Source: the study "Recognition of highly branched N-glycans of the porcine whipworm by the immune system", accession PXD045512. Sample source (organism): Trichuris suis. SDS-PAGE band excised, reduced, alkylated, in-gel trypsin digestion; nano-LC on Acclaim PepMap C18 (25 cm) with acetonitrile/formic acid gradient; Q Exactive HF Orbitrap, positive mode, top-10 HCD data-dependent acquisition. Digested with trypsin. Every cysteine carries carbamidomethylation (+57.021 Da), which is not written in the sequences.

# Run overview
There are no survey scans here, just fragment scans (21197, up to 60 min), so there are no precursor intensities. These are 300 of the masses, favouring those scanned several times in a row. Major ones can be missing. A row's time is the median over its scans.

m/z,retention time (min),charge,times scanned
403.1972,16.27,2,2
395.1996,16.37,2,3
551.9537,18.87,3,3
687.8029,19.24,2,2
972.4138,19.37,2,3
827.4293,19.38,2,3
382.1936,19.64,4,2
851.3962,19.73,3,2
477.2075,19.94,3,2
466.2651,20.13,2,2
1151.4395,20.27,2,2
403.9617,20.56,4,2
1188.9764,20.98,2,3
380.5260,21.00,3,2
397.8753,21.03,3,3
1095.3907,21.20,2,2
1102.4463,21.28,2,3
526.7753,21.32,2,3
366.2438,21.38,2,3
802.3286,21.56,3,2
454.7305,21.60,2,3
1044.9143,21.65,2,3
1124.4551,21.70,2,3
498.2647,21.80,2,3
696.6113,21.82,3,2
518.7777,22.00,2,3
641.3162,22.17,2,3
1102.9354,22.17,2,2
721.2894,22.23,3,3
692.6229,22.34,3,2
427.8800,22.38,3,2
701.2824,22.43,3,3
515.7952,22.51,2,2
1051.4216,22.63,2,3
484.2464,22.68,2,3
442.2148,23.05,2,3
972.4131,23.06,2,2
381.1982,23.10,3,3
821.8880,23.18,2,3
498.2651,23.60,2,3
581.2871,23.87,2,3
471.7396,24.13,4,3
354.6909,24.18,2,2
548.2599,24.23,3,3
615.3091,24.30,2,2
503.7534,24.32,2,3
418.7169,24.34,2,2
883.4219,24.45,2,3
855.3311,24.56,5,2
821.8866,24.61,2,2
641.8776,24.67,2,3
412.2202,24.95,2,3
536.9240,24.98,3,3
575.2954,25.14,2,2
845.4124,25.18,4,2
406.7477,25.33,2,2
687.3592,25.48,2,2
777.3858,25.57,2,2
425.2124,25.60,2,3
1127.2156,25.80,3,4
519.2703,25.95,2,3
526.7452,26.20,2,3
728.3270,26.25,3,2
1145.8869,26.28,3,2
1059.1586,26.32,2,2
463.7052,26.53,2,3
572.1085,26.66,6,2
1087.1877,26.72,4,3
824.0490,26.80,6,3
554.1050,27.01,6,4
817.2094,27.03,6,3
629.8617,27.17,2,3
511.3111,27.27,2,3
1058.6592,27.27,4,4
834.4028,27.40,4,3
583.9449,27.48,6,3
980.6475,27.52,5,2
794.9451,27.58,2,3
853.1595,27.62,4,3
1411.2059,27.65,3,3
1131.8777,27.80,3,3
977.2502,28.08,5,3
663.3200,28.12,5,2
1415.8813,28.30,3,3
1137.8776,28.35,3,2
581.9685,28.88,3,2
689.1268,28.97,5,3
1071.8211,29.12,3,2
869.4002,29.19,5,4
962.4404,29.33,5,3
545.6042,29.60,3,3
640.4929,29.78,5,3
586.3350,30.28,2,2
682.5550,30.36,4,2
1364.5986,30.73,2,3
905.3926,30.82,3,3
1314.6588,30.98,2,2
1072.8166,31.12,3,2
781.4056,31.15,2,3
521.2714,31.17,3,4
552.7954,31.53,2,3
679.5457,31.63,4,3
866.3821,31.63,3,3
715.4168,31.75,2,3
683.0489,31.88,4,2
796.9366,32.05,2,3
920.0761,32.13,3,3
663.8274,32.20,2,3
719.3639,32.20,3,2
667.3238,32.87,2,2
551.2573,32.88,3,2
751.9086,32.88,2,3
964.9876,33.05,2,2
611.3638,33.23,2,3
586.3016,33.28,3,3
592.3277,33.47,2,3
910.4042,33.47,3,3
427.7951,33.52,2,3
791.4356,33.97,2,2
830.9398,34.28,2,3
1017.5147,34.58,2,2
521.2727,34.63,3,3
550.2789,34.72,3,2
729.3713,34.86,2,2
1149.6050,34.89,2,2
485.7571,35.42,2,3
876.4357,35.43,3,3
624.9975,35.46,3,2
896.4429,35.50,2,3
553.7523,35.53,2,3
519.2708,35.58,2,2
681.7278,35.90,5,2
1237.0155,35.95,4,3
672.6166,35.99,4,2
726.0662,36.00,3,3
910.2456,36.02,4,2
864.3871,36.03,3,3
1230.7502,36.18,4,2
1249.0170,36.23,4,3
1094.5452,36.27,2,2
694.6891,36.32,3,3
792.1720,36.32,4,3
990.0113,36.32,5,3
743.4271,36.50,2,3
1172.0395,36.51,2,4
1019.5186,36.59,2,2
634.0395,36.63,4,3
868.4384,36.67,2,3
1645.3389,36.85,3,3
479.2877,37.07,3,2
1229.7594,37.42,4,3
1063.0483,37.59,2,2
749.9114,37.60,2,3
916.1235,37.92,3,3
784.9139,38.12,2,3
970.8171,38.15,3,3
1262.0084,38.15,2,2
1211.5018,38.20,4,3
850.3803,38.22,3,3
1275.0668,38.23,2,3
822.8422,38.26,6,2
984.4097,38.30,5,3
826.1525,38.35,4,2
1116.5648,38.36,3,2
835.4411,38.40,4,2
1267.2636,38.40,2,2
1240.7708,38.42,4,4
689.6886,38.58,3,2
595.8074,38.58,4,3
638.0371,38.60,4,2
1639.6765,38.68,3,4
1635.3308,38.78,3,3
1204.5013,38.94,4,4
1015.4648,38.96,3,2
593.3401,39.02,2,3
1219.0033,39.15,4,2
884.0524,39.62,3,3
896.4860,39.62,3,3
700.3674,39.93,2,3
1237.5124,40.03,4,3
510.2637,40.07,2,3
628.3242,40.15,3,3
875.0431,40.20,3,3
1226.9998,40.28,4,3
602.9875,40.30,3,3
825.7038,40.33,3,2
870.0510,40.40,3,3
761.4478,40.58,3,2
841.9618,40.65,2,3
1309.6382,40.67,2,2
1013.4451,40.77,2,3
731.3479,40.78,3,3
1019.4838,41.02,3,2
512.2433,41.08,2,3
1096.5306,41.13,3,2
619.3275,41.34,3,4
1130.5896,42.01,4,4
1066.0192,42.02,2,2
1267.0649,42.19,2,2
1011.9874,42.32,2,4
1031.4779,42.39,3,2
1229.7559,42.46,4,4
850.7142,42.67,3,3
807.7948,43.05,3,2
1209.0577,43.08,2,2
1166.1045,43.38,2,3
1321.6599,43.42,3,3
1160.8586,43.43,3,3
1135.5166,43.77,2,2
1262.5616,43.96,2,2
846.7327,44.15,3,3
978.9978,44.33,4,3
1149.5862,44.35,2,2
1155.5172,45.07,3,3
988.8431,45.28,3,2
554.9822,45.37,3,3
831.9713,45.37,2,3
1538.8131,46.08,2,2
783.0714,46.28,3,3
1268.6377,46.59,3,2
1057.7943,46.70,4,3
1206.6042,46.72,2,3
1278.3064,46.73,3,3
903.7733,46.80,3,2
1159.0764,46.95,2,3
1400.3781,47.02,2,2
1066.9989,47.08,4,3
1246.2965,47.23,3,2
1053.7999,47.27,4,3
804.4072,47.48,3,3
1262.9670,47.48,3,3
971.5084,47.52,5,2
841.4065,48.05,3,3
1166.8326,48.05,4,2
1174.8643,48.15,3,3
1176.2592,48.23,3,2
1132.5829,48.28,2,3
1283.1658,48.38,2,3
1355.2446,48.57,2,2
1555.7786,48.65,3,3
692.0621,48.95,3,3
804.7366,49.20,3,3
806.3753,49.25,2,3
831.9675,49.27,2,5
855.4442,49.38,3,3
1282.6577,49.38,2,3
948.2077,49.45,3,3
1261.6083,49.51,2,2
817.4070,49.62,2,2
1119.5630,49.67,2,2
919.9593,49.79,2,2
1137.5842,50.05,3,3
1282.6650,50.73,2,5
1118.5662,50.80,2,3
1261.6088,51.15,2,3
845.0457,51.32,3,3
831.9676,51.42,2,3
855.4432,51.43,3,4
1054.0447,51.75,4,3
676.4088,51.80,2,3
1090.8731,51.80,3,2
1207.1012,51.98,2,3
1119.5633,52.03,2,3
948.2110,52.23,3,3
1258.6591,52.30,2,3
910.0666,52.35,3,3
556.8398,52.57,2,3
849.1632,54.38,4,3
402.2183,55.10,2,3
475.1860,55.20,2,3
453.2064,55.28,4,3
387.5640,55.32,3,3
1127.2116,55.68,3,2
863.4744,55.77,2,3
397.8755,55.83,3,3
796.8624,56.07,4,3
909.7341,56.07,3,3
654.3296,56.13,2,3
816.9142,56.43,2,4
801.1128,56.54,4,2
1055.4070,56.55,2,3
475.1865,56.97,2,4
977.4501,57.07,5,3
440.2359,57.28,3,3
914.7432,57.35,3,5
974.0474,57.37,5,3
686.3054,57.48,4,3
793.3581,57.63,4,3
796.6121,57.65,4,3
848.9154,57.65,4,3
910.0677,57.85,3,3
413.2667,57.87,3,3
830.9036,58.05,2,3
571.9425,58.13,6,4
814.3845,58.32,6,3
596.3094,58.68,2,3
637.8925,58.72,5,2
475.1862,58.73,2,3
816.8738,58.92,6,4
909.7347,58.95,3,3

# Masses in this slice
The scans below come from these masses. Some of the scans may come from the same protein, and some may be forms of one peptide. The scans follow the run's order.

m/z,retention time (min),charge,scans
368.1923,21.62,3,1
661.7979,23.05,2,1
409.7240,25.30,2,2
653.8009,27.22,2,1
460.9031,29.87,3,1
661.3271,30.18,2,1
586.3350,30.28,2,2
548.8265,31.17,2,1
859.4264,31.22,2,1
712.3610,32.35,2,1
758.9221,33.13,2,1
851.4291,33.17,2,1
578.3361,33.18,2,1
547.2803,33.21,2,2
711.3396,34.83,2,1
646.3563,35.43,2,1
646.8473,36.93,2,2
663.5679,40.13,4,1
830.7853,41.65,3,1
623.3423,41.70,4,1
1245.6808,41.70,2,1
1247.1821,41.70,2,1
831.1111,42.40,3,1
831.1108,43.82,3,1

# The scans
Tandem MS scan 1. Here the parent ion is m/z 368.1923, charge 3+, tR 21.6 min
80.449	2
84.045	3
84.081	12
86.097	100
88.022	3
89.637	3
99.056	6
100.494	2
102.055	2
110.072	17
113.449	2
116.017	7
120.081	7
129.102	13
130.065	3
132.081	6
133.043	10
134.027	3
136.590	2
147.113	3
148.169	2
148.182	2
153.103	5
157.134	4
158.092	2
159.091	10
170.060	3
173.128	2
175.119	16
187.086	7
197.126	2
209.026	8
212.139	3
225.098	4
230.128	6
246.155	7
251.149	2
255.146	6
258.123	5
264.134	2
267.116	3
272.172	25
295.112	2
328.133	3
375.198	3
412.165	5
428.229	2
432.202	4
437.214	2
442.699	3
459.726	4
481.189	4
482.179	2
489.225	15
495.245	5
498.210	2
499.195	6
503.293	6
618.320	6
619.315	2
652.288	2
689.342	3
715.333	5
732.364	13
Annotation: 175.119 y1 +R, 246.155 y2 +A, 375.198 y3 +E, 503.293 y4 +K, 618.320 y5 +D, 732.364 y6 +N, 459.726 y7 2+ +W, 495.245 y8 2+ +A, 158.092 y1-NH3, 715.333 y6-NH3, 157.134 a2, 230.128 AW-CO internal, 258.123 AW internal, 84.045 E-H2O immonium, 84.081 K-NH3 immonium, 86.097 L/I immonium, 102.055 E immonium, 159.091 W immonium
Interpretation: IAWNDKEAR (secure)

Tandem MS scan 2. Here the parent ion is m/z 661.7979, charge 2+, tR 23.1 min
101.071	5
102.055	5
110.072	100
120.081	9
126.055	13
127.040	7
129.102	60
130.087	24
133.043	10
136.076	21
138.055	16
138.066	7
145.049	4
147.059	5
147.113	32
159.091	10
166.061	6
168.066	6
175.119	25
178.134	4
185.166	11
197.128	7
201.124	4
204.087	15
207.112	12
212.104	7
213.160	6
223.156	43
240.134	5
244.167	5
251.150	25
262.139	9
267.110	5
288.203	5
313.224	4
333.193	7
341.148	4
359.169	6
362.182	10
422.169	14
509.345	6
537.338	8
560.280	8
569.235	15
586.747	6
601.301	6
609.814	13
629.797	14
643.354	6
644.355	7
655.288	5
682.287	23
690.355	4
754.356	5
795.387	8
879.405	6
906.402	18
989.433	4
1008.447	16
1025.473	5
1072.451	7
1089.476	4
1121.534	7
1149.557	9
Annotation: 147.113 y1 +K, 262.139 y2 +D, 422.169 y3 +C, 569.235 y4 +F, 1072.451 y8, 251.150 b2 +HI, 655.288 b5 +EM[+15.9949]Q, 754.356 b6 +V, 129.102 y1-H2O, 130.087 y1-NH3, 879.405 y7-CH4SO, 1008.447 y8-CH4SO, 1121.534 y9-CH4SO, 362.182 b3-H2O, 690.355 b6-CH4SO, 223.156 a2, 629.797 parent-CH4SO 2+, 101.071 Q immonium, 102.055 E immonium, 110.072 H immonium, 120.081 F immonium, 133.043 C(cam) immonium
Interpretation: HIEM[+15.9949]QVFCDK (secure)

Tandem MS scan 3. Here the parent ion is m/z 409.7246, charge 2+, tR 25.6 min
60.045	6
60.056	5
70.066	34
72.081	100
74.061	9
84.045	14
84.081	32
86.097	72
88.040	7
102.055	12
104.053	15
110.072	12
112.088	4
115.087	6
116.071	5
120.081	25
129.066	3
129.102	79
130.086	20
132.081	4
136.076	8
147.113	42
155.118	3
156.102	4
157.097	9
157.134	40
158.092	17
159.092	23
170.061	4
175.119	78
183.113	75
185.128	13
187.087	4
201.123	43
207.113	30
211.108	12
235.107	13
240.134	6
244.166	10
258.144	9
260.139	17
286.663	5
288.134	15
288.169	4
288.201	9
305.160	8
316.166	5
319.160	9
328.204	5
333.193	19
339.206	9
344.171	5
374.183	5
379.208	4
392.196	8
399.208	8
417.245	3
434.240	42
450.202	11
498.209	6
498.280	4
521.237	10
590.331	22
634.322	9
Annotation: 147.113 y1 +K, 319.160 y3 +GD, 450.202 y4 +M, 521.237 y5 +A, 634.322 y6 +L, 185.128 b2 +AI, 129.102 y1-H2O, 130.086 y1-NH3, 157.134 a2, 316.166 LAM internal, 84.081 K-NH3 immonium, 86.097 L/I immonium, 88.040 D immonium, 104.053 M immonium
Interpretation: AILAMGDK (probable) or EVGVTWK (outside chance)
The fragments do not clearly separate these candidates.

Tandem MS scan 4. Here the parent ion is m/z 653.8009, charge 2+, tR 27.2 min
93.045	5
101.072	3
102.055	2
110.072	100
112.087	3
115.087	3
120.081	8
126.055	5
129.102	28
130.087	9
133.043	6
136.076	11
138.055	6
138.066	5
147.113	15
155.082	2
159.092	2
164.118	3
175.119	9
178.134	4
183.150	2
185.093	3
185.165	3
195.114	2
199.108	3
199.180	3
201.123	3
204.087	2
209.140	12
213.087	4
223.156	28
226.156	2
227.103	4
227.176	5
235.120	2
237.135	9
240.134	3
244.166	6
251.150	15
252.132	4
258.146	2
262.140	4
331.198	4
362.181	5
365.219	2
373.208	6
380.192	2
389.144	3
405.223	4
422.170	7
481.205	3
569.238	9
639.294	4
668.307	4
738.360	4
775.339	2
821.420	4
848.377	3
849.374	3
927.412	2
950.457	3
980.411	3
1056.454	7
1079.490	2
Compared with scan 2, this peptide measures about 15.99 Da lighter. Shared peaks include scan 2's b2, y1, y2, y3 and y4. Moved by the same mass: that scan's b5 to 639.294, b6 to 738.360, y8 to 1056.454.
Annotation: 147.113 y1 +K, 262.140 y2 +D, 422.170 y3 +C, 569.238 y4 +F, 668.307 y5 +V, 927.412 y7 +MQ, 1056.454 y8 +E, 251.150 b2 +HI, 380.192 b3 +E, 639.294 b5 +MQ, 738.360 b6 +V, 129.102 y1-H2O, 130.087 y1-NH3, 362.181 b3-H2O, 223.156 a2, 101.072 Q immonium, 102.055 E immonium, 110.072 H immonium, 120.081 F immonium, 133.043 C(cam) immonium
Interpretation: HIEMQVFCDK (secure)

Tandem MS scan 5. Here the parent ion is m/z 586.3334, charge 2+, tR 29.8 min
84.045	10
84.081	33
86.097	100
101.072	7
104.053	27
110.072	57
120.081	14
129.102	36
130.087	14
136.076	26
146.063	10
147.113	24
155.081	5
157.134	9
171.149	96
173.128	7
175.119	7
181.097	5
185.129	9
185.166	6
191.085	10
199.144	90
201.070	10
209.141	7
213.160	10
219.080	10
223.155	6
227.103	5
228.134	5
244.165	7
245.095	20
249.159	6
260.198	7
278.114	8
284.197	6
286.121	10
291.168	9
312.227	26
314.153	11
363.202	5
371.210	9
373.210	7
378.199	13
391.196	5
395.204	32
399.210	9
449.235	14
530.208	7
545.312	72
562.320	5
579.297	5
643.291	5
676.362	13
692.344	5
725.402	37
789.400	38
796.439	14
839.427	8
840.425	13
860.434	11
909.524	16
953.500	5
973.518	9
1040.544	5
Annotation: 147.113 y1 +K, 260.198 y2 +I, 545.312 y5 +PGM, 692.344 y6 +M[+15.9949], 789.400 y7 +P, 395.204 y7 2+, 860.434 y8 +A, 973.518 y9 +L, 199.144 b2 +VV, 312.227 b3 +L, 129.102 y1-H2O, 130.087 y1-NH3, 725.402 y7-CH4SO, 363.202 y7-CH4SO 2+, 796.439 y8-CH4SO, 909.524 y9-CH4SO, 171.149 a2, 155.081 PG internal, 157.134 LA-CO internal, 185.129 LA internal, 185.166 VL-CO internal, 213.160 VL internal, 245.095 PM[+15.9949] internal, 284.197 VLA internal, 286.121 PGM internal, 530.208 PM[+15.9949]PGM internal, 643.291 PM[+15.9949]PGMI internal, 84.081 K-NH3 immonium, 86.097 L/I immonium, 104.053 M immonium
Interpretation: VVLAPM[+15.9949]PGMIK (secure)
Likely interfering peptide: MSLYNIASSGK, charge 2, m/z 585.80; its peaks: 219.080 b2, 291.168 y3, 378.199 y4, 449.235 y5, 562.320 y6, 676.362 y7, 839.427 y8

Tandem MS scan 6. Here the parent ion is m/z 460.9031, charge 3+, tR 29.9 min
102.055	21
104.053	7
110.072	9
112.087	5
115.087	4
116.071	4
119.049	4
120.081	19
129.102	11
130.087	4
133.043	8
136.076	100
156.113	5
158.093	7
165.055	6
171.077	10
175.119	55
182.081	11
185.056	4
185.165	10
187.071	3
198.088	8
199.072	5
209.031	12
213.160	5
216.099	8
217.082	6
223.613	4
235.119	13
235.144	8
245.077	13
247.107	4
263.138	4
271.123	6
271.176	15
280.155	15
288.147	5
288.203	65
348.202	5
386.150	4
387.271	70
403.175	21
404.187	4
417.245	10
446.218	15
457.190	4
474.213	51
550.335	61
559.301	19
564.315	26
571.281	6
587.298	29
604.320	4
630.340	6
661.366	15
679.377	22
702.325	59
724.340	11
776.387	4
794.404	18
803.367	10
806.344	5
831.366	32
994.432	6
Annotation: 175.119 y1 +R, 288.203 y2 +I, 387.271 y3 +V, 550.335 y4 +Y, 679.377 y5 +E, 794.404 y6 +D, 288.147 b2 +MR, 403.175 b3 +D, 474.213 b4 +A, 587.298 b5 +L, 702.325 b6 +D, 831.366 b7 +E, 994.432 b8 +Y, 158.093 y1-NH3, 271.176 y2-NH3, 661.366 y5-H2O, 776.387 y6-H2O, 271.123 b2-NH3, 386.150 b3-NH3, 457.190 b4-NH3, 446.218 a4, 559.301 a5, 803.367 a7, 185.165 VI-CO internal, 187.071 DA internal, 213.160 VI internal, 217.082 DE-CO internal, 235.144 YV-CO internal, 245.077 DE internal, 263.138 YV internal, 102.055 E immonium, 104.053 M immonium, 112.087 R-NH3 immonium, 136.076 Y immonium
Interpretation: MRDALDEYVIR (secure)

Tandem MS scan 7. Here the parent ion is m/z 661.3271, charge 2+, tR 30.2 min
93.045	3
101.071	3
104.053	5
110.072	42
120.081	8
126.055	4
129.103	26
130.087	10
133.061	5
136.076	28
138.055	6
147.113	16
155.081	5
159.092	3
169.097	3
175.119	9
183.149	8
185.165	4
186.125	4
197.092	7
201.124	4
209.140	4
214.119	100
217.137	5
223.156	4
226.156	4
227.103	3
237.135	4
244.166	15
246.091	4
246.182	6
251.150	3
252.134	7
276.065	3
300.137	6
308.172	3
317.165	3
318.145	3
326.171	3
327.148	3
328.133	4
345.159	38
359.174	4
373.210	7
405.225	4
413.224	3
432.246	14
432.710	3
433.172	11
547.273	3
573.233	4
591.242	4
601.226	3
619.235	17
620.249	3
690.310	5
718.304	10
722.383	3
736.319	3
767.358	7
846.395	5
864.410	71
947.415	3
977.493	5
Annotation: 147.113 y1 +K, 246.182 y2 +V, 432.246 y4 +GE, 547.273 y5 +D, 767.358 y7 +GY, 864.410 y8 +P, 432.710 y8 2+, 977.493 y9 +I, 214.119 b2 +VN, 345.159 b3 +M, 129.103 y1-H2O, 130.087 y1-NH3, 846.395 y8-H2O, 197.092 b2-NH3, 327.148 b3-H2O, 328.133 b3-NH3, 186.125 a2, 317.165 a3, 155.081 PG internal, 246.091 NM internal, 318.145 PGY internal, 359.174 NMI internal, 433.172 PGYD internal, 619.235 PGYDGE internal, 104.053 M immonium, 136.076 Y immonium
Interpretation: VNMIPGYDGEVK (secure)

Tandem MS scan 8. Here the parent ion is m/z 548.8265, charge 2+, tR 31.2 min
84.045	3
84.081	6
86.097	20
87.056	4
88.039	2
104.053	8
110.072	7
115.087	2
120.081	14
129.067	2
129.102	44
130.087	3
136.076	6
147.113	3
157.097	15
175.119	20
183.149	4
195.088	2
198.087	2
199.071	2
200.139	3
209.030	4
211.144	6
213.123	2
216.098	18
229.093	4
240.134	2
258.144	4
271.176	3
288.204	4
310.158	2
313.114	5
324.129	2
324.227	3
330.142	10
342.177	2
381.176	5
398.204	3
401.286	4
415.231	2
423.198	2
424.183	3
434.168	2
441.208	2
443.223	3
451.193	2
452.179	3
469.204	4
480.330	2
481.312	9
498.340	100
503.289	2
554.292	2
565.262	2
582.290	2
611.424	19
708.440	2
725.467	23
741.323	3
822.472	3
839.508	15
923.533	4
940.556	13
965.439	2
Annotation: 175.119 y1 +R, 288.204 y2 +L, 401.286 y3 +L, 498.340 y4 +P, 611.424 y5 +I, 725.467 y6 +N, 839.508 y7 +N, 940.556 y8 +T, 157.097 b2 +GV, 258.144 b3 +T, 271.176 y2-NH3, 480.330 y4-H2O, 481.312 y4-NH3, 708.440 y6-NH3, 923.533 y8-NH3, 240.134 b3-H2O, 469.204 b5-NH3, 582.290 b6-NH3, 129.102 a2, 183.149 IP-CO internal, 198.087 TN-H2O internal, 211.144 IP internal, 216.098 TN internal, 229.093 NN internal, 324.227 IPL internal, 330.142 TNN internal, 342.177 NNI internal, 443.223 TNNI internal, 86.097 L/I immonium, 87.056 N immonium
Interpretation: GVTNNIPLLR (secure)

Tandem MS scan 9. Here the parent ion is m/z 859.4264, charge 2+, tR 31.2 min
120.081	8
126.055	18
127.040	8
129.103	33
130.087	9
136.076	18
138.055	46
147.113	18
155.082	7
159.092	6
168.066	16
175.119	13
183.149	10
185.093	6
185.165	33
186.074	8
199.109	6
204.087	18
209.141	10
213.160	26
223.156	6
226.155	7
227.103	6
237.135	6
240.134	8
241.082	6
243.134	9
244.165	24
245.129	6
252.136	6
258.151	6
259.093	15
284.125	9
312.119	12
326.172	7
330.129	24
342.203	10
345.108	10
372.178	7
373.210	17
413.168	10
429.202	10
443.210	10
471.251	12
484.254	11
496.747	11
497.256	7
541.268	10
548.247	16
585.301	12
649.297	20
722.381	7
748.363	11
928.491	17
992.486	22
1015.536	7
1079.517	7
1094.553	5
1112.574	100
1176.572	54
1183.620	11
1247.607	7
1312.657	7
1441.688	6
Annotation: 175.119 y1 +R, 548.247 y4 +PEM[+15.9949], 649.297 y5 +T, 748.363 y6 +V, 992.486 y8 +PF, 496.747 y8 2+, 1079.517 y9 +S, 1176.572 y10 +P, 1247.607 y11 +A, 213.160 b2 +VI, 342.203 b3 +E, 484.254 y4-CH4SO, 585.301 y5-CH4SO, 928.491 y8-CH4SO, 1112.574 y10-CH4SO, 1312.657 y12-CH4SO, 1441.688 y13-CH4SO, 185.165 a2, 312.119 EEA-H2O internal, 330.129 EEA internal, 372.178 IEE internal, 443.210 IEEA internal, 120.081 F immonium
Interpretation: VIEEAPSPFVTPEM[+15.9949]R (secure)

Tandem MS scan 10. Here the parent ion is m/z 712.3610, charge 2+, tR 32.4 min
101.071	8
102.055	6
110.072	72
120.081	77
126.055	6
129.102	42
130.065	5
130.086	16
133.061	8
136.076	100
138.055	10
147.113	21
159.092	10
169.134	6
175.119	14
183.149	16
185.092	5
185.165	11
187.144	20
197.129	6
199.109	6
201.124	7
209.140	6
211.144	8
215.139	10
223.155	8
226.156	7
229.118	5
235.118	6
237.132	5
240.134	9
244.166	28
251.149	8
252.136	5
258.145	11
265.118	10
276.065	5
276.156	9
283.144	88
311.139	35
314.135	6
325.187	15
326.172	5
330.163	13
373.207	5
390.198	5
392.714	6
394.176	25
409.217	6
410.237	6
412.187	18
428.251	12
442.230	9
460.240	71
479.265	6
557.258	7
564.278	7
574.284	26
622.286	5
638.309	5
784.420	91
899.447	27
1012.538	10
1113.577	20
Annotation: 147.113 y1 +K, 276.156 y2 +E, 460.240 y4 +PS, 574.284 y5 +N, 784.420 y7 +PI, 392.714 y7 2+, 899.447 y8 +D, 1012.538 y9 +L, 1113.577 y10 +T, 311.139 b2 +FY, 412.187 b3 +T, 129.102 y1-H2O, 130.086 y1-NH3, 258.145 y2-H2O, 442.230 y4-H2O, 557.258 y5-NH3, 394.176 b3-H2O, 622.286 b5-H2O, 283.144 a2, 183.149 PI-CO internal, 185.092 PS internal, 187.144 TL-CO internal, 197.129 TL-H2O internal, 201.124 LD-CO internal, 211.144 PI internal, 215.139 TL internal, 229.118 LD internal, 265.118 YT internal, 314.135 PSE internal, 325.187 PIN internal, 326.172 LDP internal, 102.055 E immonium, 120.081 F immonium, 136.076 Y immonium
Interpretation: FYTLDPINPSEK (secure)

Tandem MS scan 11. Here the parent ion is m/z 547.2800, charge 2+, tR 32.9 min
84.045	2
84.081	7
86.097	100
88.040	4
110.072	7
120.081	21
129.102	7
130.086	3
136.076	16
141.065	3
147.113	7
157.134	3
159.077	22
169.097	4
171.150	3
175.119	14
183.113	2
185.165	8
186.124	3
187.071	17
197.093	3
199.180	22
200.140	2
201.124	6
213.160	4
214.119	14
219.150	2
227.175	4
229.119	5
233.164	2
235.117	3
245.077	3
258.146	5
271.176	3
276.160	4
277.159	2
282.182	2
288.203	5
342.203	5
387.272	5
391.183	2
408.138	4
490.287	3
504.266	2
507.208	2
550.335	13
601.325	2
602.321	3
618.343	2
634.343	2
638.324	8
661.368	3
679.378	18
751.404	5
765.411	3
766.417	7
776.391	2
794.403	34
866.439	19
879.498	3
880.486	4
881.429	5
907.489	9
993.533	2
Compared with scan 6, the neutral mass is about 287.14 Da lighter. The peaks in common include scan 6's y1, y2, y3, y4, y5 and y6. Moved by the same mass: that scan's b4 to 187.071 (b2 here).
Annotation: 175.119 y1 +R, 288.203 y2 +I, 387.272 y3 +V, 550.335 y4 +Y, 679.378 y5 +E, 794.403 y6 +D, 907.489 y7 +L, 187.071 b2 +DA, 271.176 y2-NH3, 661.368 y5-H2O, 776.391 y6-H2O, 88.040 a1, 159.077 a2, 185.165 VI-CO internal, 201.124 LD-CO internal, 213.160 VI internal, 229.119 LD internal, 245.077 DE internal, 408.138 DEY internal, 507.208 DEYV internal, 84.045 E-H2O immonium, 86.097 L/I immonium, 136.076 Y immonium
Interpretation: DALDEYVIR (secure)

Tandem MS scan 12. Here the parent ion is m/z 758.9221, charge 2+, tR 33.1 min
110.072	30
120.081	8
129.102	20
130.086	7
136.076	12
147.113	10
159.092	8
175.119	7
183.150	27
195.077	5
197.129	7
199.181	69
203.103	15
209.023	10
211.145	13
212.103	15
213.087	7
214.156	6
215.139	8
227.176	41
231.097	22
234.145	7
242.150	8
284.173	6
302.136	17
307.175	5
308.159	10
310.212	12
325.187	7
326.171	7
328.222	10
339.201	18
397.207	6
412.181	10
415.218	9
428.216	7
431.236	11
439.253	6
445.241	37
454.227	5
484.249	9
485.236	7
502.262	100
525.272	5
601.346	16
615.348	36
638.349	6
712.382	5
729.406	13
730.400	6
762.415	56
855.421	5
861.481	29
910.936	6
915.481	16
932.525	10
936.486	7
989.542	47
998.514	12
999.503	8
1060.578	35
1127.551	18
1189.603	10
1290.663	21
Annotation: 147.113 y1 +K, 234.145 y2 +S, 445.241 y4 +PN, 502.262 y5 +G, 615.348 y6 +I, 762.415 y7 +F, 861.481 y8 +V, 932.525 y9 +A, 989.542 y10 +G, 1060.578 y11 +A, 1290.663 y13 +TE, 227.176 b2 +LL, 328.222 b3 +T, 129.102 y1-H2O, 130.086 y1-NH3, 428.216 y4-NH3, 484.249 y5-H2O, 485.236 y5-NH3, 310.212 b3-H2O, 439.253 b4-H2O, 638.349 b7-H2O, 199.181 a2, 197.129 LT-H2O internal, 203.103 TE-CO internal, 212.103 PN internal, 213.087 TE-H2O internal, 215.139 LT internal, 231.097 TE internal, 302.136 TEA internal, 415.218 LTEA internal, 120.081 F immonium
Interpretation: LLTEAGAVFIGPNSK (secure)

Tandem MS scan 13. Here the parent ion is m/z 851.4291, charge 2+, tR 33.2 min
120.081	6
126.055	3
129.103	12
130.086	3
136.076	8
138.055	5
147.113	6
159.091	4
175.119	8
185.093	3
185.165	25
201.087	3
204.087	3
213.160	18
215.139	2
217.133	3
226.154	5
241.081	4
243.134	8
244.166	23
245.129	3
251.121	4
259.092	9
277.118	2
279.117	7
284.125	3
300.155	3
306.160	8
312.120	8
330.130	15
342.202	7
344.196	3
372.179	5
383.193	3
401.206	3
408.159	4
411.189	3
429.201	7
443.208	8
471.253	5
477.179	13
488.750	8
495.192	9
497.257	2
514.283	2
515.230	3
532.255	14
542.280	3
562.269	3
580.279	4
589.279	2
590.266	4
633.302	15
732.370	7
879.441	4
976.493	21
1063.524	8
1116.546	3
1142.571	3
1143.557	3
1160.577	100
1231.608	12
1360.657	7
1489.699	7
Relative to scan 9, this peptide measures about 15.99 Da lighter. Recurring here: scan 9's b2, b3 and y1. Moved by the same mass, divided by the ion's charge: that scan's y4 to 532.255, y5 to 633.302, y6 to 732.370, y8 to 976.493, y8 2+ to 488.750.
Annotation: 175.119 y1 +R, 306.160 y2 +M, 532.255 y4 +PE, 633.302 y5 +T, 732.370 y6 +V, 879.441 y7 +F, 976.493 y8 +P, 488.750 y8 2+, 1063.524 y9 +S, 1160.577 y10 +P, 1231.608 y11 +A, 1360.657 y12 +E, 1489.699 y13 +E, 213.160 b2 +VI, 342.202 b3 +E, 542.280 b5 +EA, 515.230 y4-NH3, 1142.571 y10-H2O, 1143.557 y10-NH3, 185.165 a2, 185.093 PS internal, 201.087 EA internal, 215.139 IE-CO internal, 217.133 PF-CO internal, 241.081 EE-H2O internal, 243.134 IE internal, 245.129 PF internal, 259.092 EE internal, 312.120 EEA-H2O internal, 330.130 EEA internal, 344.196 PFV internal, 372.179 IEE internal, 120.081 F immonium
Interpretation: VIEEAPSPFVTPEMR (secure)

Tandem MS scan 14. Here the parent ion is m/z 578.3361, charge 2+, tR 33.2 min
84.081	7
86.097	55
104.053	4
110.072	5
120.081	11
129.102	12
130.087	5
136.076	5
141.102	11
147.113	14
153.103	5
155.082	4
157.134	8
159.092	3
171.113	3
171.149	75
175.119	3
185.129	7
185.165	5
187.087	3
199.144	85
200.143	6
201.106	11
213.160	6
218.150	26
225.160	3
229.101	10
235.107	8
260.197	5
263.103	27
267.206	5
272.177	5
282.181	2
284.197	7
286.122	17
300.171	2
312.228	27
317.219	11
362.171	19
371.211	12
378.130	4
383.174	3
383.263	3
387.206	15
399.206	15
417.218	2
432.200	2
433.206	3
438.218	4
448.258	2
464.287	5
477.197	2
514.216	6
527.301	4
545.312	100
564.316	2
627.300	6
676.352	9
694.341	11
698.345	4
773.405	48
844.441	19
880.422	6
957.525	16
Compared with scan 5, the neutral mass is about 15.99 Da lighter. Shared peaks include scan 5's b2, b3, y1, y2 and y5. Moved by the same mass, divided by the ion's charge: that scan's y6 to 676.352, y7 to 773.405, y7 2+ to 387.206, y8 to 844.441, y9 to 957.525.
Annotation: 147.113 y1 +K, 260.197 y2 +I, 448.258 y4 +GM, 545.312 y5 +P, 676.352 y6 +M, 773.405 y7 +P, 387.206 y7 2+, 844.441 y8 +A, 957.525 y9 +L, 199.144 b2 +VV, 312.228 b3 +L, 383.263 b4 +A, 129.102 y1-H2O, 130.087 y1-NH3, 171.149 a2, 155.082 PG internal, 157.134 LA-CO internal, 185.129 LA internal, 185.165 VL-CO internal, 201.106 PM-CO internal, 213.160 VL internal, 229.101 PM internal, 282.181 LAP internal, 284.197 VLA internal, 286.122 MPG internal, 383.174 PMPG internal, 399.206 PGMI internal, 514.216 PMPGM internal, 627.300 PMPGMI internal, 84.081 K-NH3 immonium, 86.097 L/I immonium, 104.053 M immonium
Interpretation: VVLAPMPGMIK (secure)

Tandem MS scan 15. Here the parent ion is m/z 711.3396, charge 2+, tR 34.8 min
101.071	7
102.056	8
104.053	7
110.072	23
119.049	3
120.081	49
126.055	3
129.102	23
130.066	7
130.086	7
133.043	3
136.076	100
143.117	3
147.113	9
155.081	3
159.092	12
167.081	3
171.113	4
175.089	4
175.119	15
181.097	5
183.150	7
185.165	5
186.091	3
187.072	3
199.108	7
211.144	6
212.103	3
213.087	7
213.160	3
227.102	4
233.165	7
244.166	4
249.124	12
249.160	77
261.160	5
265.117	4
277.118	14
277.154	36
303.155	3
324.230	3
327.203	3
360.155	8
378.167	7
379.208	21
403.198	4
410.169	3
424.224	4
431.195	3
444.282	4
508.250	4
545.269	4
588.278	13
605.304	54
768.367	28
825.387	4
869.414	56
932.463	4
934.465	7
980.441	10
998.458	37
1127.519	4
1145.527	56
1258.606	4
Annotation: 175.119 y1 +R, 379.208 y3 +GF, 508.250 y4 +E, 605.304 y5 +P, 303.155 y5 2+, 768.367 y6 +Y, 869.414 y7 +T, 998.458 y8 +E, 1145.527 y9 +F, 1258.606 y10 +L, 277.154 b2 +YL, 424.224 b3 +F, 588.278 y5-NH3, 980.441 y8-H2O, 1127.519 y9-H2O, 249.160 a2, 187.072 EG internal, 199.108 PE-CO internal, 227.102 PE internal, 233.165 LF-CO internal, 249.124 FE-CO internal, 261.160 LF internal, 265.117 TY internal, 277.118 FE internal, 360.155 FET-H2O internal, 378.167 FET internal, 431.195 PEGF internal, 102.056 E immonium, 120.081 F immonium, 136.076 Y immonium
Interpretation: YLFETYPEGFR (secure)

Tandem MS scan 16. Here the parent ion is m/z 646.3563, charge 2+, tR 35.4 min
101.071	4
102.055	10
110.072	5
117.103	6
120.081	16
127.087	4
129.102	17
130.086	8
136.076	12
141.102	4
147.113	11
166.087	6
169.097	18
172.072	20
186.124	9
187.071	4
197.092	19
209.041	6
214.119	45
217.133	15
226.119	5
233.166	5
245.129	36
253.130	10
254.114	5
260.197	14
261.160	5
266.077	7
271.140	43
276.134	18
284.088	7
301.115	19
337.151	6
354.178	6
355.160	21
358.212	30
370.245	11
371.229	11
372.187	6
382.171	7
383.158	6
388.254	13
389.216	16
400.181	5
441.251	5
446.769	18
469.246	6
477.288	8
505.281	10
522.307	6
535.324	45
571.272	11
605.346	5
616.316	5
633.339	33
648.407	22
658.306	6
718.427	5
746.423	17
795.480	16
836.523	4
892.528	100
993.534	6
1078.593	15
Annotation: 147.113 y1 +K, 260.197 y2 +I, 388.254 y3 +Q, 535.324 y4 +F, 648.407 y5 +I, 795.480 y6 +F, 892.528 y7 +P, 446.769 y7 2+, 1078.593 y9 +GE, 214.119 b2 +VN, 271.140 b3 +G, 400.181 b4 +E, 129.102 y1-H2O, 130.086 y1-NH3, 370.245 y3-H2O, 371.229 y3-NH3, 197.092 b2-NH3, 253.130 b3-H2O, 254.114 b3-NH3, 382.171 b4-H2O, 383.158 b4-NH3, 186.124 a2, 372.187 a4, 172.072 NG internal, 187.071 GE internal, 217.133 PF-CO internal, 233.166 FI-CO internal, 245.129 PF internal, 261.160 FI internal, 276.134 FQ internal, 301.115 NGE internal, 358.212 PFI internal, 389.216 IFQ internal, 505.281 PFIF internal, 633.339 PFIFQ internal, 746.423 PFIFQI internal, 101.071 Q immonium, 102.055 E immonium, 120.081 F immonium
Interpretation: VNGEPFIFQIK (secure)

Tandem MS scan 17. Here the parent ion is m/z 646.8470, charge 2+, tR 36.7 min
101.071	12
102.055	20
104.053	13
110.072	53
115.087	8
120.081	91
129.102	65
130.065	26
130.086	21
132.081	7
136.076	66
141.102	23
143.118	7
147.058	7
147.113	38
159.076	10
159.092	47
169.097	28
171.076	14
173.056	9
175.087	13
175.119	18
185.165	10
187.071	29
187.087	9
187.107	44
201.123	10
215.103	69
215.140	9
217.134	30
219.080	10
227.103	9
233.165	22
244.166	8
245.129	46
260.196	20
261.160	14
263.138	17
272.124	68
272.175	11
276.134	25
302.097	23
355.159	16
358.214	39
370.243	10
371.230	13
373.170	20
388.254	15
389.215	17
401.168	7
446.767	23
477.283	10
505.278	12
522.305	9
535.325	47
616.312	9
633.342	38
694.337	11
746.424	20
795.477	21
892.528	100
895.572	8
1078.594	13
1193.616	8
Against scan 16, the neutral mass is about 0.98 Da heavier. Shared peaks include that scan's y1, y2, y3, y4, y6, y7, y7 2+ and y9. Moved by the same mass: scan 16's b2 to 215.103, b3 to 272.124, b4 to 401.168.
Annotation: 147.113 y1 +K, 260.196 y2 +I, 388.254 y3 +Q, 535.325 y4 +F, 795.477 y6 +FI, 892.528 y7 +P, 446.767 y7 2+, 1078.594 y9 +GE, 1193.616 y10 +N[+0.9840], 215.103 b2 +VN[+0.9840], 272.124 b3 +G, 401.168 b4 +E, 129.102 y1-H2O, 130.086 y1-NH3, 370.243 y3-H2O, 371.230 y3-NH3, 187.107 a2, 373.170 a4, 302.097 N[+0.9840]GE internal, 358.214 PFI internal, 505.278 PFIF internal, 633.342 PFIFQ internal, 746.424 PFIFQI internal, 101.071 Q immonium, 102.055 E immonium, 120.081 F immonium
Interpretation: VN[+0.9840]GEPFIFQIK (secure)

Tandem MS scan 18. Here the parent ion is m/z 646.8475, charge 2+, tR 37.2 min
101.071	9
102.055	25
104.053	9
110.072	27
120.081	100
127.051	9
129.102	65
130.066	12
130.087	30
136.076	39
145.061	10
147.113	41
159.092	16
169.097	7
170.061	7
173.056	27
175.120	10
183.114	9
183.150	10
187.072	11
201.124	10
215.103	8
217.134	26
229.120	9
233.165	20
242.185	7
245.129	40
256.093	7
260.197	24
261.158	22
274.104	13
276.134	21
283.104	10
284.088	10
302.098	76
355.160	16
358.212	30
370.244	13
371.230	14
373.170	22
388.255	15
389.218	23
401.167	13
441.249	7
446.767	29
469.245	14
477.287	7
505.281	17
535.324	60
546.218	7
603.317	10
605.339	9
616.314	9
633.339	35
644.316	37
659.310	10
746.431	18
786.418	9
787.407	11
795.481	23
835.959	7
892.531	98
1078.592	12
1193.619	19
Same precursor as scan 17. Shared peaks include scan 17's y2, y3, y4, y6, y7, y7 2+, y9 and y10.
Annotation: 147.113 y1 +K, 260.197 y2 +I, 388.255 y3 +Q, 535.324 y4 +F, 795.481 y6 +FI, 892.531 y7 +P, 446.767 y7 2+, 1078.592 y9 +GE, 1193.619 y10 +N[+0.9840], 215.103 b2 +VN[+0.9840], 401.167 b4 +GE, 129.102 y1-H2O, 130.087 y1-NH3, 242.185 y2-H2O, 370.244 y3-H2O, 371.230 y3-NH3, 373.170 a4, 284.088 N[+0.9840]GE-H2O internal, 302.098 N[+0.9840]GE internal, 358.212 PFI internal, 389.218 IFQ internal, 505.281 PFIF internal, 633.339 PFIFQ internal, 101.071 Q immonium, 102.055 E immonium, 120.081 F immonium
Interpretation: VN[+0.9840]GEPFIFQIK (secure)

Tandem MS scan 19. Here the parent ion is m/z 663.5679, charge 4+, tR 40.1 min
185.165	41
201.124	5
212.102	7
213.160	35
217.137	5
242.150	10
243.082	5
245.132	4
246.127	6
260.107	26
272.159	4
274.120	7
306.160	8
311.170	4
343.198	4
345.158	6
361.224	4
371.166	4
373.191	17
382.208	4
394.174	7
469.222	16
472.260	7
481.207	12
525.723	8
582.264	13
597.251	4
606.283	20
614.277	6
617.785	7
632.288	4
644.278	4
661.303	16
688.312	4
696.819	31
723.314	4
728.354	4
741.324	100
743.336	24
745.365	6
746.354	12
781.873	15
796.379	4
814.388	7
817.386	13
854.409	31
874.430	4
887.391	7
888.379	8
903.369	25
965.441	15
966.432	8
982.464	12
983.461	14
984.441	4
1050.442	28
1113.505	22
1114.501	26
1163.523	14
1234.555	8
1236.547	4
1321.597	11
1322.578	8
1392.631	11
Annotation: 306.160 y2 +MR, 469.222 y3 +Y, 606.283 y4 +H, 743.336 y5 +H, 903.369 y6 +C, 1050.442 y7 +F, 525.723 y7 2+, 1163.523 y8 +L, 582.264 y8 2+, 1234.555 y9 +A, 617.785 y9 2+, 1321.597 y10 +S, 661.303 y10 2+, 1392.631 y11 +A, 696.819 y11 2+, 746.354 y12 2+ +V, 781.873 y13 2+ +A, 817.386 y14 2+ +A, 201.124 b2 +LS, 632.288 b6, 745.365 b7 +L, 728.354 b20 3+, 688.312 y11-NH3 2+, 614.277 b6-H2O, 887.391 b8-H2O, 888.379 b8-NH3, 242.150 AAV internal, 272.159 SAL internal, 343.198 ASAL internal, 345.158 CLA internal
Interpretation: LSNSETLCLAAVASALFCHHYMR (secure)
Likely interfering peptide: VLMQLPYSSCK, charge 2, m/z 663.33; its peaks: 213.160 b2, 394.174 y3, 472.260 b4, 481.207 y4, 741.324 y6, 854.409 y7, 982.464 y8, 1113.505 y9

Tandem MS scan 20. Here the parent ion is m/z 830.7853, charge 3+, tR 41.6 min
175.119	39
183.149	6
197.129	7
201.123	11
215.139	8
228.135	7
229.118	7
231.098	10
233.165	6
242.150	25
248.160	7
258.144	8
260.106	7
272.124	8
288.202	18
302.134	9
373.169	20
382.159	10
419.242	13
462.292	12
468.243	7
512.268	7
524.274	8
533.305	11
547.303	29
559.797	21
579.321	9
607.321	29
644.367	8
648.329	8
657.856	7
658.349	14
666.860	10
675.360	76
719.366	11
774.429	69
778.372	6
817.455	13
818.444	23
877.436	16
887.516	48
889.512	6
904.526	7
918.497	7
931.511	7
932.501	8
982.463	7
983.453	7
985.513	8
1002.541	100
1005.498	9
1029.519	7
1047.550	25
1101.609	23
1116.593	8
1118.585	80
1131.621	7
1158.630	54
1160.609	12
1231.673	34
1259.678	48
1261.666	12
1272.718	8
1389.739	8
Annotation: 175.119 y1 +R, 288.202 y2 +I, 419.242 y3 +M, 547.303 y4 +Q, 675.360 y5 +Q, 774.429 y6 +V, 887.516 y7 +L, 1002.541 y8 +D, 1101.609 y9 +V, 1158.630 y10 +G, 1259.678 y11 +T, 242.150 b2 +LQ, 607.321 b5 +VEH, 817.455 b7 +PI, 918.497 b8 +T, 1047.550 b9 +E, 524.274 b9 2+, 1118.585 b10 +A, 559.797 b10 2+, 1231.673 b11 +I, 666.860 b12 2+ +T, 1389.739 b13 +G, 985.513 y8-NH3, 1116.593 y20-NH3 2+, 657.856 b12-H2O 2+, 658.349 b12-NH3 2+, 579.321 a5, 197.129 IT-H2O internal, 201.123 VE-CO internal, 215.139 IT internal, 228.135 QV internal, 229.118 VE internal, 231.098 TE internal, 258.144 TGV internal, 260.106 QM internal, 272.124 GVD internal, 302.134 TEA internal, 373.169 TGVD internal, 512.268 PITEA internal
Interpretation: LQVEHPITEAITGVDLVQQMIR (secure)

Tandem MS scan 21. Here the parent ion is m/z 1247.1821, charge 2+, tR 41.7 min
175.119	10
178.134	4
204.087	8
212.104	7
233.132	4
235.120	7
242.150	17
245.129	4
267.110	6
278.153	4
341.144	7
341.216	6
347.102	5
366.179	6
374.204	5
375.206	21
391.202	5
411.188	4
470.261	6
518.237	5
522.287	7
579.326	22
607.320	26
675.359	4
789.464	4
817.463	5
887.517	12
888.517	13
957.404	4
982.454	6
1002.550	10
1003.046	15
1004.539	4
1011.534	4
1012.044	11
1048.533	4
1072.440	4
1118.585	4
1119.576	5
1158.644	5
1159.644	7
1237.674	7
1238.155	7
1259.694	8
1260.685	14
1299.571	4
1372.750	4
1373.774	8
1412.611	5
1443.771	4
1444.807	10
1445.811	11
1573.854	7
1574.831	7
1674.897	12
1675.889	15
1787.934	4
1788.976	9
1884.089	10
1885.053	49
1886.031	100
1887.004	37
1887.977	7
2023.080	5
Annotation: 175.119 y1 +R, 675.359 y5, 887.517 y7 +LV, 1002.550 y8 +D, 1158.644 y10 +GV, 1259.694 y11 +T, 1372.750 y12 +I, 1443.771 y13 +A, 242.150 b2 +LQ, 341.216 b3 +V, 470.261 b4 +E, 607.320 b5 +H, 817.463 b7 +PI, 1118.585 b10 +TEA, 579.326 a5, 789.464 a7, 888.517 y7 isotope, 1159.644 y10 isotope
Interpretation: LQVEHPITEAITGVDLVQQMIR isolated at M+3 (secure)

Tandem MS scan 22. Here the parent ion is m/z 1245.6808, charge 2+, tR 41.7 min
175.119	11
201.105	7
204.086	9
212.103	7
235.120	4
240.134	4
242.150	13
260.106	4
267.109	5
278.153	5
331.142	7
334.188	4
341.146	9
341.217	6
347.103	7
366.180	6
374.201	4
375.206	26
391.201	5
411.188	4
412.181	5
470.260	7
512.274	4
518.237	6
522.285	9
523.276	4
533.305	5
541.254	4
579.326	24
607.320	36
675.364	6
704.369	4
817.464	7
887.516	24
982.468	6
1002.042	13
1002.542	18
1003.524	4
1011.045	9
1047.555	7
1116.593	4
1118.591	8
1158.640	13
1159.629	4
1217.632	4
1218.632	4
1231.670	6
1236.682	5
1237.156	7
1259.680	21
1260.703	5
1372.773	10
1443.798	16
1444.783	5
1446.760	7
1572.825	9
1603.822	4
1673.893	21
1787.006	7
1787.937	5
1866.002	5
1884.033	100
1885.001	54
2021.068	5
The same neutral mass as scan 20, at another charge and at about the same time. Recurring here: scan 20's b10, b11, y1, y5, y7, y8, y10 and y11.
Annotation: 175.119 y1 +R, 675.364 y5, 887.516 y7 +LV, 1002.542 y8 +D, 1158.640 y10 +GV, 1259.680 y11 +T, 1372.773 y12 +I, 1443.798 y13 +A, 1572.825 y14 +E, 1673.893 y15 +T, 1787.006 y16 +I, 1884.033 y17 +P, 2021.068 y18 +H, 1011.045 y18 2+, 242.150 b2 +LQ, 341.217 b3 +V, 470.260 b4 +E, 607.320 b5 +H, 704.369 b6 +P, 817.464 b7 +I, 1047.555 b9 +TE, 1118.591 b10 +A, 1231.670 b11 +I, 1603.822 b15, 1866.002 y17-H2O, 1002.042 y18-H2O 2+, 1116.593 y20-NH3 2+, 579.326 a5, 1236.682 parent-H2O 2+, 1237.156 parent-NH3 2+, 235.120 HP internal, 260.106 QM internal, 267.109 EH internal, 366.180 VEH internal, 512.274 PITEA internal
Interpretation: LQVEHPITEAITGVDLVQQMIR (probable)

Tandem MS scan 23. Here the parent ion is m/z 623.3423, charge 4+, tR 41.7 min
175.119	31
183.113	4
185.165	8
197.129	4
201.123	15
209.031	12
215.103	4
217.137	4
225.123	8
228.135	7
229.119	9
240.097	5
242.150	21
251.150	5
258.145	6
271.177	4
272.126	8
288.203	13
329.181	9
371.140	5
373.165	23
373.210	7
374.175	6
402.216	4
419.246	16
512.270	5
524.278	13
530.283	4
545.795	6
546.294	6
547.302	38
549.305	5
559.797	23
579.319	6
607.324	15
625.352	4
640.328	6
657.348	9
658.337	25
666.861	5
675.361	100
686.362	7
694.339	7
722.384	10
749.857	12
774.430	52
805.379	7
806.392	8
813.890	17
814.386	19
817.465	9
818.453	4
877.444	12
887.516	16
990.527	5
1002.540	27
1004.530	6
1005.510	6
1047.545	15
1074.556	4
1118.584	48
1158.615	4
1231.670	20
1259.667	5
Same neutral mass as scan 20, at another charge and at about the same time. Recurring here: that scan's y2, y3, y4, y5, y6, y7, y8 and y11.
Annotation: 175.119 y1 +R, 288.203 y2 +I, 419.246 y3 +M, 547.302 y4 +Q, 675.361 y5 +Q, 774.430 y6 +V, 887.516 y7 +L, 1002.540 y8 +D, 1259.667 y11 +TGV, 242.150 b2 +LQ, 607.324 b5 +VEH, 817.465 b7 +PI, 1047.545 b9 +TE, 524.278 b9 2+, 1118.584 b10 +A, 559.797 b10 2+, 1231.670 b11 +I, 666.861 b12 2+ +T, 271.177 y2-NH3, 402.216 y3-NH3, 658.337 y5-NH3, 225.123 b2-NH3, 686.362 b6-H2O, 201.123 VE-CO internal, 215.103 VD internal, 228.135 QV internal, 229.119 VE internal, 258.145 TGV internal, 272.126 GVD internal, 512.270 PITEA internal, 625.352 PITEAI internal
Interpretation: LQVEHPITEAITGVDLVQQMIR (secure)

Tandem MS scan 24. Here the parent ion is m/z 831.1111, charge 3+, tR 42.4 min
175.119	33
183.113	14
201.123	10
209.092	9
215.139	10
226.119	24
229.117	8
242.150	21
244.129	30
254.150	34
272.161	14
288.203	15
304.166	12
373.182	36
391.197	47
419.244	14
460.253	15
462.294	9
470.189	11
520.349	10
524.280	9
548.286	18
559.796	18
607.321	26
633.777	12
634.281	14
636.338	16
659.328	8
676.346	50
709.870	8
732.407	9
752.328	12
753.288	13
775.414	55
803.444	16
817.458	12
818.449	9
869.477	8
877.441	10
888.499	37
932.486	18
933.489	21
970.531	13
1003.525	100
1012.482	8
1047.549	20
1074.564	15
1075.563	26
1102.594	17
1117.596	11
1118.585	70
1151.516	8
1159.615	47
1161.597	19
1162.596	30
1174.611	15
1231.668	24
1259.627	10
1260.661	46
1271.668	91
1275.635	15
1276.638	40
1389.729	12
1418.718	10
Against scan 22, the neutral mass is about 0.96 Da heavier. Shared peaks include that scan's b2, b5, b7, b9, b10, b11 and y1. Shifted by that mass: scan 22's y7 to 888.499, y8 to 1003.525, y10 to 1159.615, y11 to 1260.661.
Annotation: 175.119 y1 +R, 288.203 y2 +I, 419.244 y3 +M, 548.286 y4 +Q[+0.9840], 676.346 y5 +Q, 775.414 y6 +V, 888.499 y7 +L, 1003.525 y8 +D, 1102.594 y9 +V, 1159.615 y10 +G, 1260.661 y11 +T, 242.150 b2 +LQ, 607.321 b5 +VEH, 304.166 b5 2+, 817.458 b7 +PI, 1047.549 b9 +TE, 524.280 b9 2+, 1118.585 b10 +A, 559.796 b10 2+, 1231.668 b11 +I, 1389.729 b13 +TG, 201.123 VE-CO internal, 215.139 IT internal, 229.117 VE internal, 254.150 ITG-H2O internal, 272.161 ITG internal
Interpretation: LQVEHPITEAITGVDLVQQ[+0.9840]MIR (secure)

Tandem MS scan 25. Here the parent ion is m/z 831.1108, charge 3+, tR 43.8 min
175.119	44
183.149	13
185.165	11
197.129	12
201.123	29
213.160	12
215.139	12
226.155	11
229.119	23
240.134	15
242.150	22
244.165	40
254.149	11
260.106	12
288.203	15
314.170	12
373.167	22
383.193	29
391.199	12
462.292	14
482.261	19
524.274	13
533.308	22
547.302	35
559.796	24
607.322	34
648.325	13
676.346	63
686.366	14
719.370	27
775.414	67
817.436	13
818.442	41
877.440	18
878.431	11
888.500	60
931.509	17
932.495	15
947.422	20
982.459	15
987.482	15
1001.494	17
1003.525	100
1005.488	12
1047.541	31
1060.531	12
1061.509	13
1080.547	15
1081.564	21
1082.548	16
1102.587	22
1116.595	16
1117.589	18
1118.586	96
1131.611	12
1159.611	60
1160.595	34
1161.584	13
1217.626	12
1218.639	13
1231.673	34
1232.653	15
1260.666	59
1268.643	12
The same precursor as scan 24. A modification may sit on another residue here, which would move the fragments between the two sites. The peaks in common include scan 24's y2, y5, y6, y7, y8, y9, y10 and y11.
Annotation: 175.119 y1 +R, 288.203 y2 +I, 547.302 y4 +QM, 676.346 y5 +Q[+0.9840], 775.414 y6 +V, 888.500 y7 +L, 1003.525 y8 +D, 1102.587 y9 +V, 1159.611 y10 +G, 1260.666 y11 +T, 242.150 b2 +LQ, 607.322 b5 +VEH, 1047.541 b9, 524.274 b9 2+, 1118.586 b10 +A, 559.796 b10 2+, 1231.673 b11 +I, 1116.595 y20-H2O 2+, 686.366 b6-H2O, 185.165 LV-CO internal, 197.129 IT-H2O internal, 201.123 VE-CO internal, 213.160 LV internal, 215.139 IT internal, 229.119 VE internal, 260.106 QM internal, 314.170 EAI internal
Interpretation: LQVEHPITEAITGVDLVQ[+0.9840]QMIR (probable)

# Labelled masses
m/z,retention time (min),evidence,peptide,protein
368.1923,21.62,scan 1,IAWNDKEAR,"Propionyl-CoA carboxylase alpha chain, mitochondrial (A0A085NKE2)"
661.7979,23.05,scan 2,HIEM[+15.9949]QVFCDK,"Propionyl-CoA carboxylase alpha chain, mitochondrial (A0A085NKE2)"
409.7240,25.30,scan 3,AILAMGDK,"Propionyl-CoA carboxylase alpha chain, mitochondrial (A0A085NKE2)"
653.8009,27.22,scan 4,HIEMQVFCDK,"Propionyl-CoA carboxylase alpha chain, mitochondrial (A0A085NKE2)"
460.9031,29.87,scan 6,MRDALDEYVIR,"Propionyl-CoA carboxylase alpha chain, mitochondrial (A0A085NKE2)"
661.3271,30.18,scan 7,VNMIPGYDGEVK,"Propionyl-CoA carboxylase alpha chain, mitochondrial (A0A085NKE2)"
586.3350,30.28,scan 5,VVLAPM[+15.9949]PGMIK,"Propionyl-CoA carboxylase alpha chain, mitochondrial (A0A085NKE2)"
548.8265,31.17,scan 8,GVTNNIPLLR,"Propionyl-CoA carboxylase alpha chain, mitochondrial (A0A085NKE2)"
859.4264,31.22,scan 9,VIEEAPSPFVTPEM[+15.9949]R,"Propionyl-CoA carboxylase alpha chain, mitochondrial (A0A085NKE2)"
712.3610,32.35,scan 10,FYTLDPINPSEK,"Propionyl-CoA carboxylase alpha chain, mitochondrial (A0A085NKE2)"
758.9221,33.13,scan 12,LLTEAGAVFIGPNSK,"Propionyl-CoA carboxylase alpha chain, mitochondrial (A0A085NKE2)"
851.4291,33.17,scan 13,VIEEAPSPFVTPEMR,"Propionyl-CoA carboxylase alpha chain, mitochondrial (A0A085NKE2)"
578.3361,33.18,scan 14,VVLAPMPGMIK,"Propionyl-CoA carboxylase alpha chain, mitochondrial (A0A085NKE2)"
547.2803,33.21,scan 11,DALDEYVIR,"Propionyl-CoA carboxylase alpha chain, mitochondrial (A0A085NKE2)"
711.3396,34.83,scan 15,YLFETYPEGFR,"Propionyl-CoA carboxylase alpha chain, mitochondrial (A0A085NKE2)"
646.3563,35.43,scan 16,VNGEPFIFQIK,"Propionyl-CoA carboxylase alpha chain, mitochondrial (A0A085NKE2)"
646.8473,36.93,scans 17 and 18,VN[+0.9840]GEPFIFQIK,"Propionyl-CoA carboxylase alpha chain, mitochondrial (A0A085NKE2)"
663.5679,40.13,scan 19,LSNSETLCLAAVASALFCHHYMR,"Propionyl-CoA carboxylase alpha chain, mitochondrial (A0A085NKE2)"
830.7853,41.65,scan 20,LQVEHPITEAITGVDLVQQMIR,"Propionyl-CoA carboxylase alpha chain, mitochondrial (A0A085NKE2)"
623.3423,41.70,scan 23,LQVEHPITEAITGVDLVQQMIR,"Propionyl-CoA carboxylase alpha chain, mitochondrial (A0A085NKE2)"
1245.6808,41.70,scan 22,LQVEHPITEAITGVDLVQQMIR,"Propionyl-CoA carboxylase alpha chain, mitochondrial (A0A085NKE2)"
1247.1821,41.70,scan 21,LQVEHPITEAITGVDLVQQMIR isolated at M+3,"Propionyl-CoA carboxylase alpha chain, mitochondrial (A0A085NKE2)"
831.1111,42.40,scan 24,LQVEHPITEAITGVDLVQQ[+0.9840]MIR,"Propionyl-CoA carboxylase alpha chain, mitochondrial (A0A085NKE2)"
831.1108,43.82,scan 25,LQVEHPITEAITGVDLVQ[+0.9840]QMIR,"Propionyl-CoA carboxylase alpha chain, mitochondrial (A0A085NKE2)"

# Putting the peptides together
- Scans 1, 2, 3, 4, 5, 6, 7, 8, 9, 10, 11, 12, 13, 14, 15, 16, 17, 18, 19, 20, 21, 22, 23, 24 and 25: 15 peptides of Propionyl-CoA carboxylase alpha chain, mitochondrial (M514_17797, A0A085NKE2). These scans cover residues 27-38, 89-111, 123-134, 165-173, 203-212, 233-247, 288-309, 400-420, 437-447, 451-473, 565-575 and 619-629 of its 2737 residues.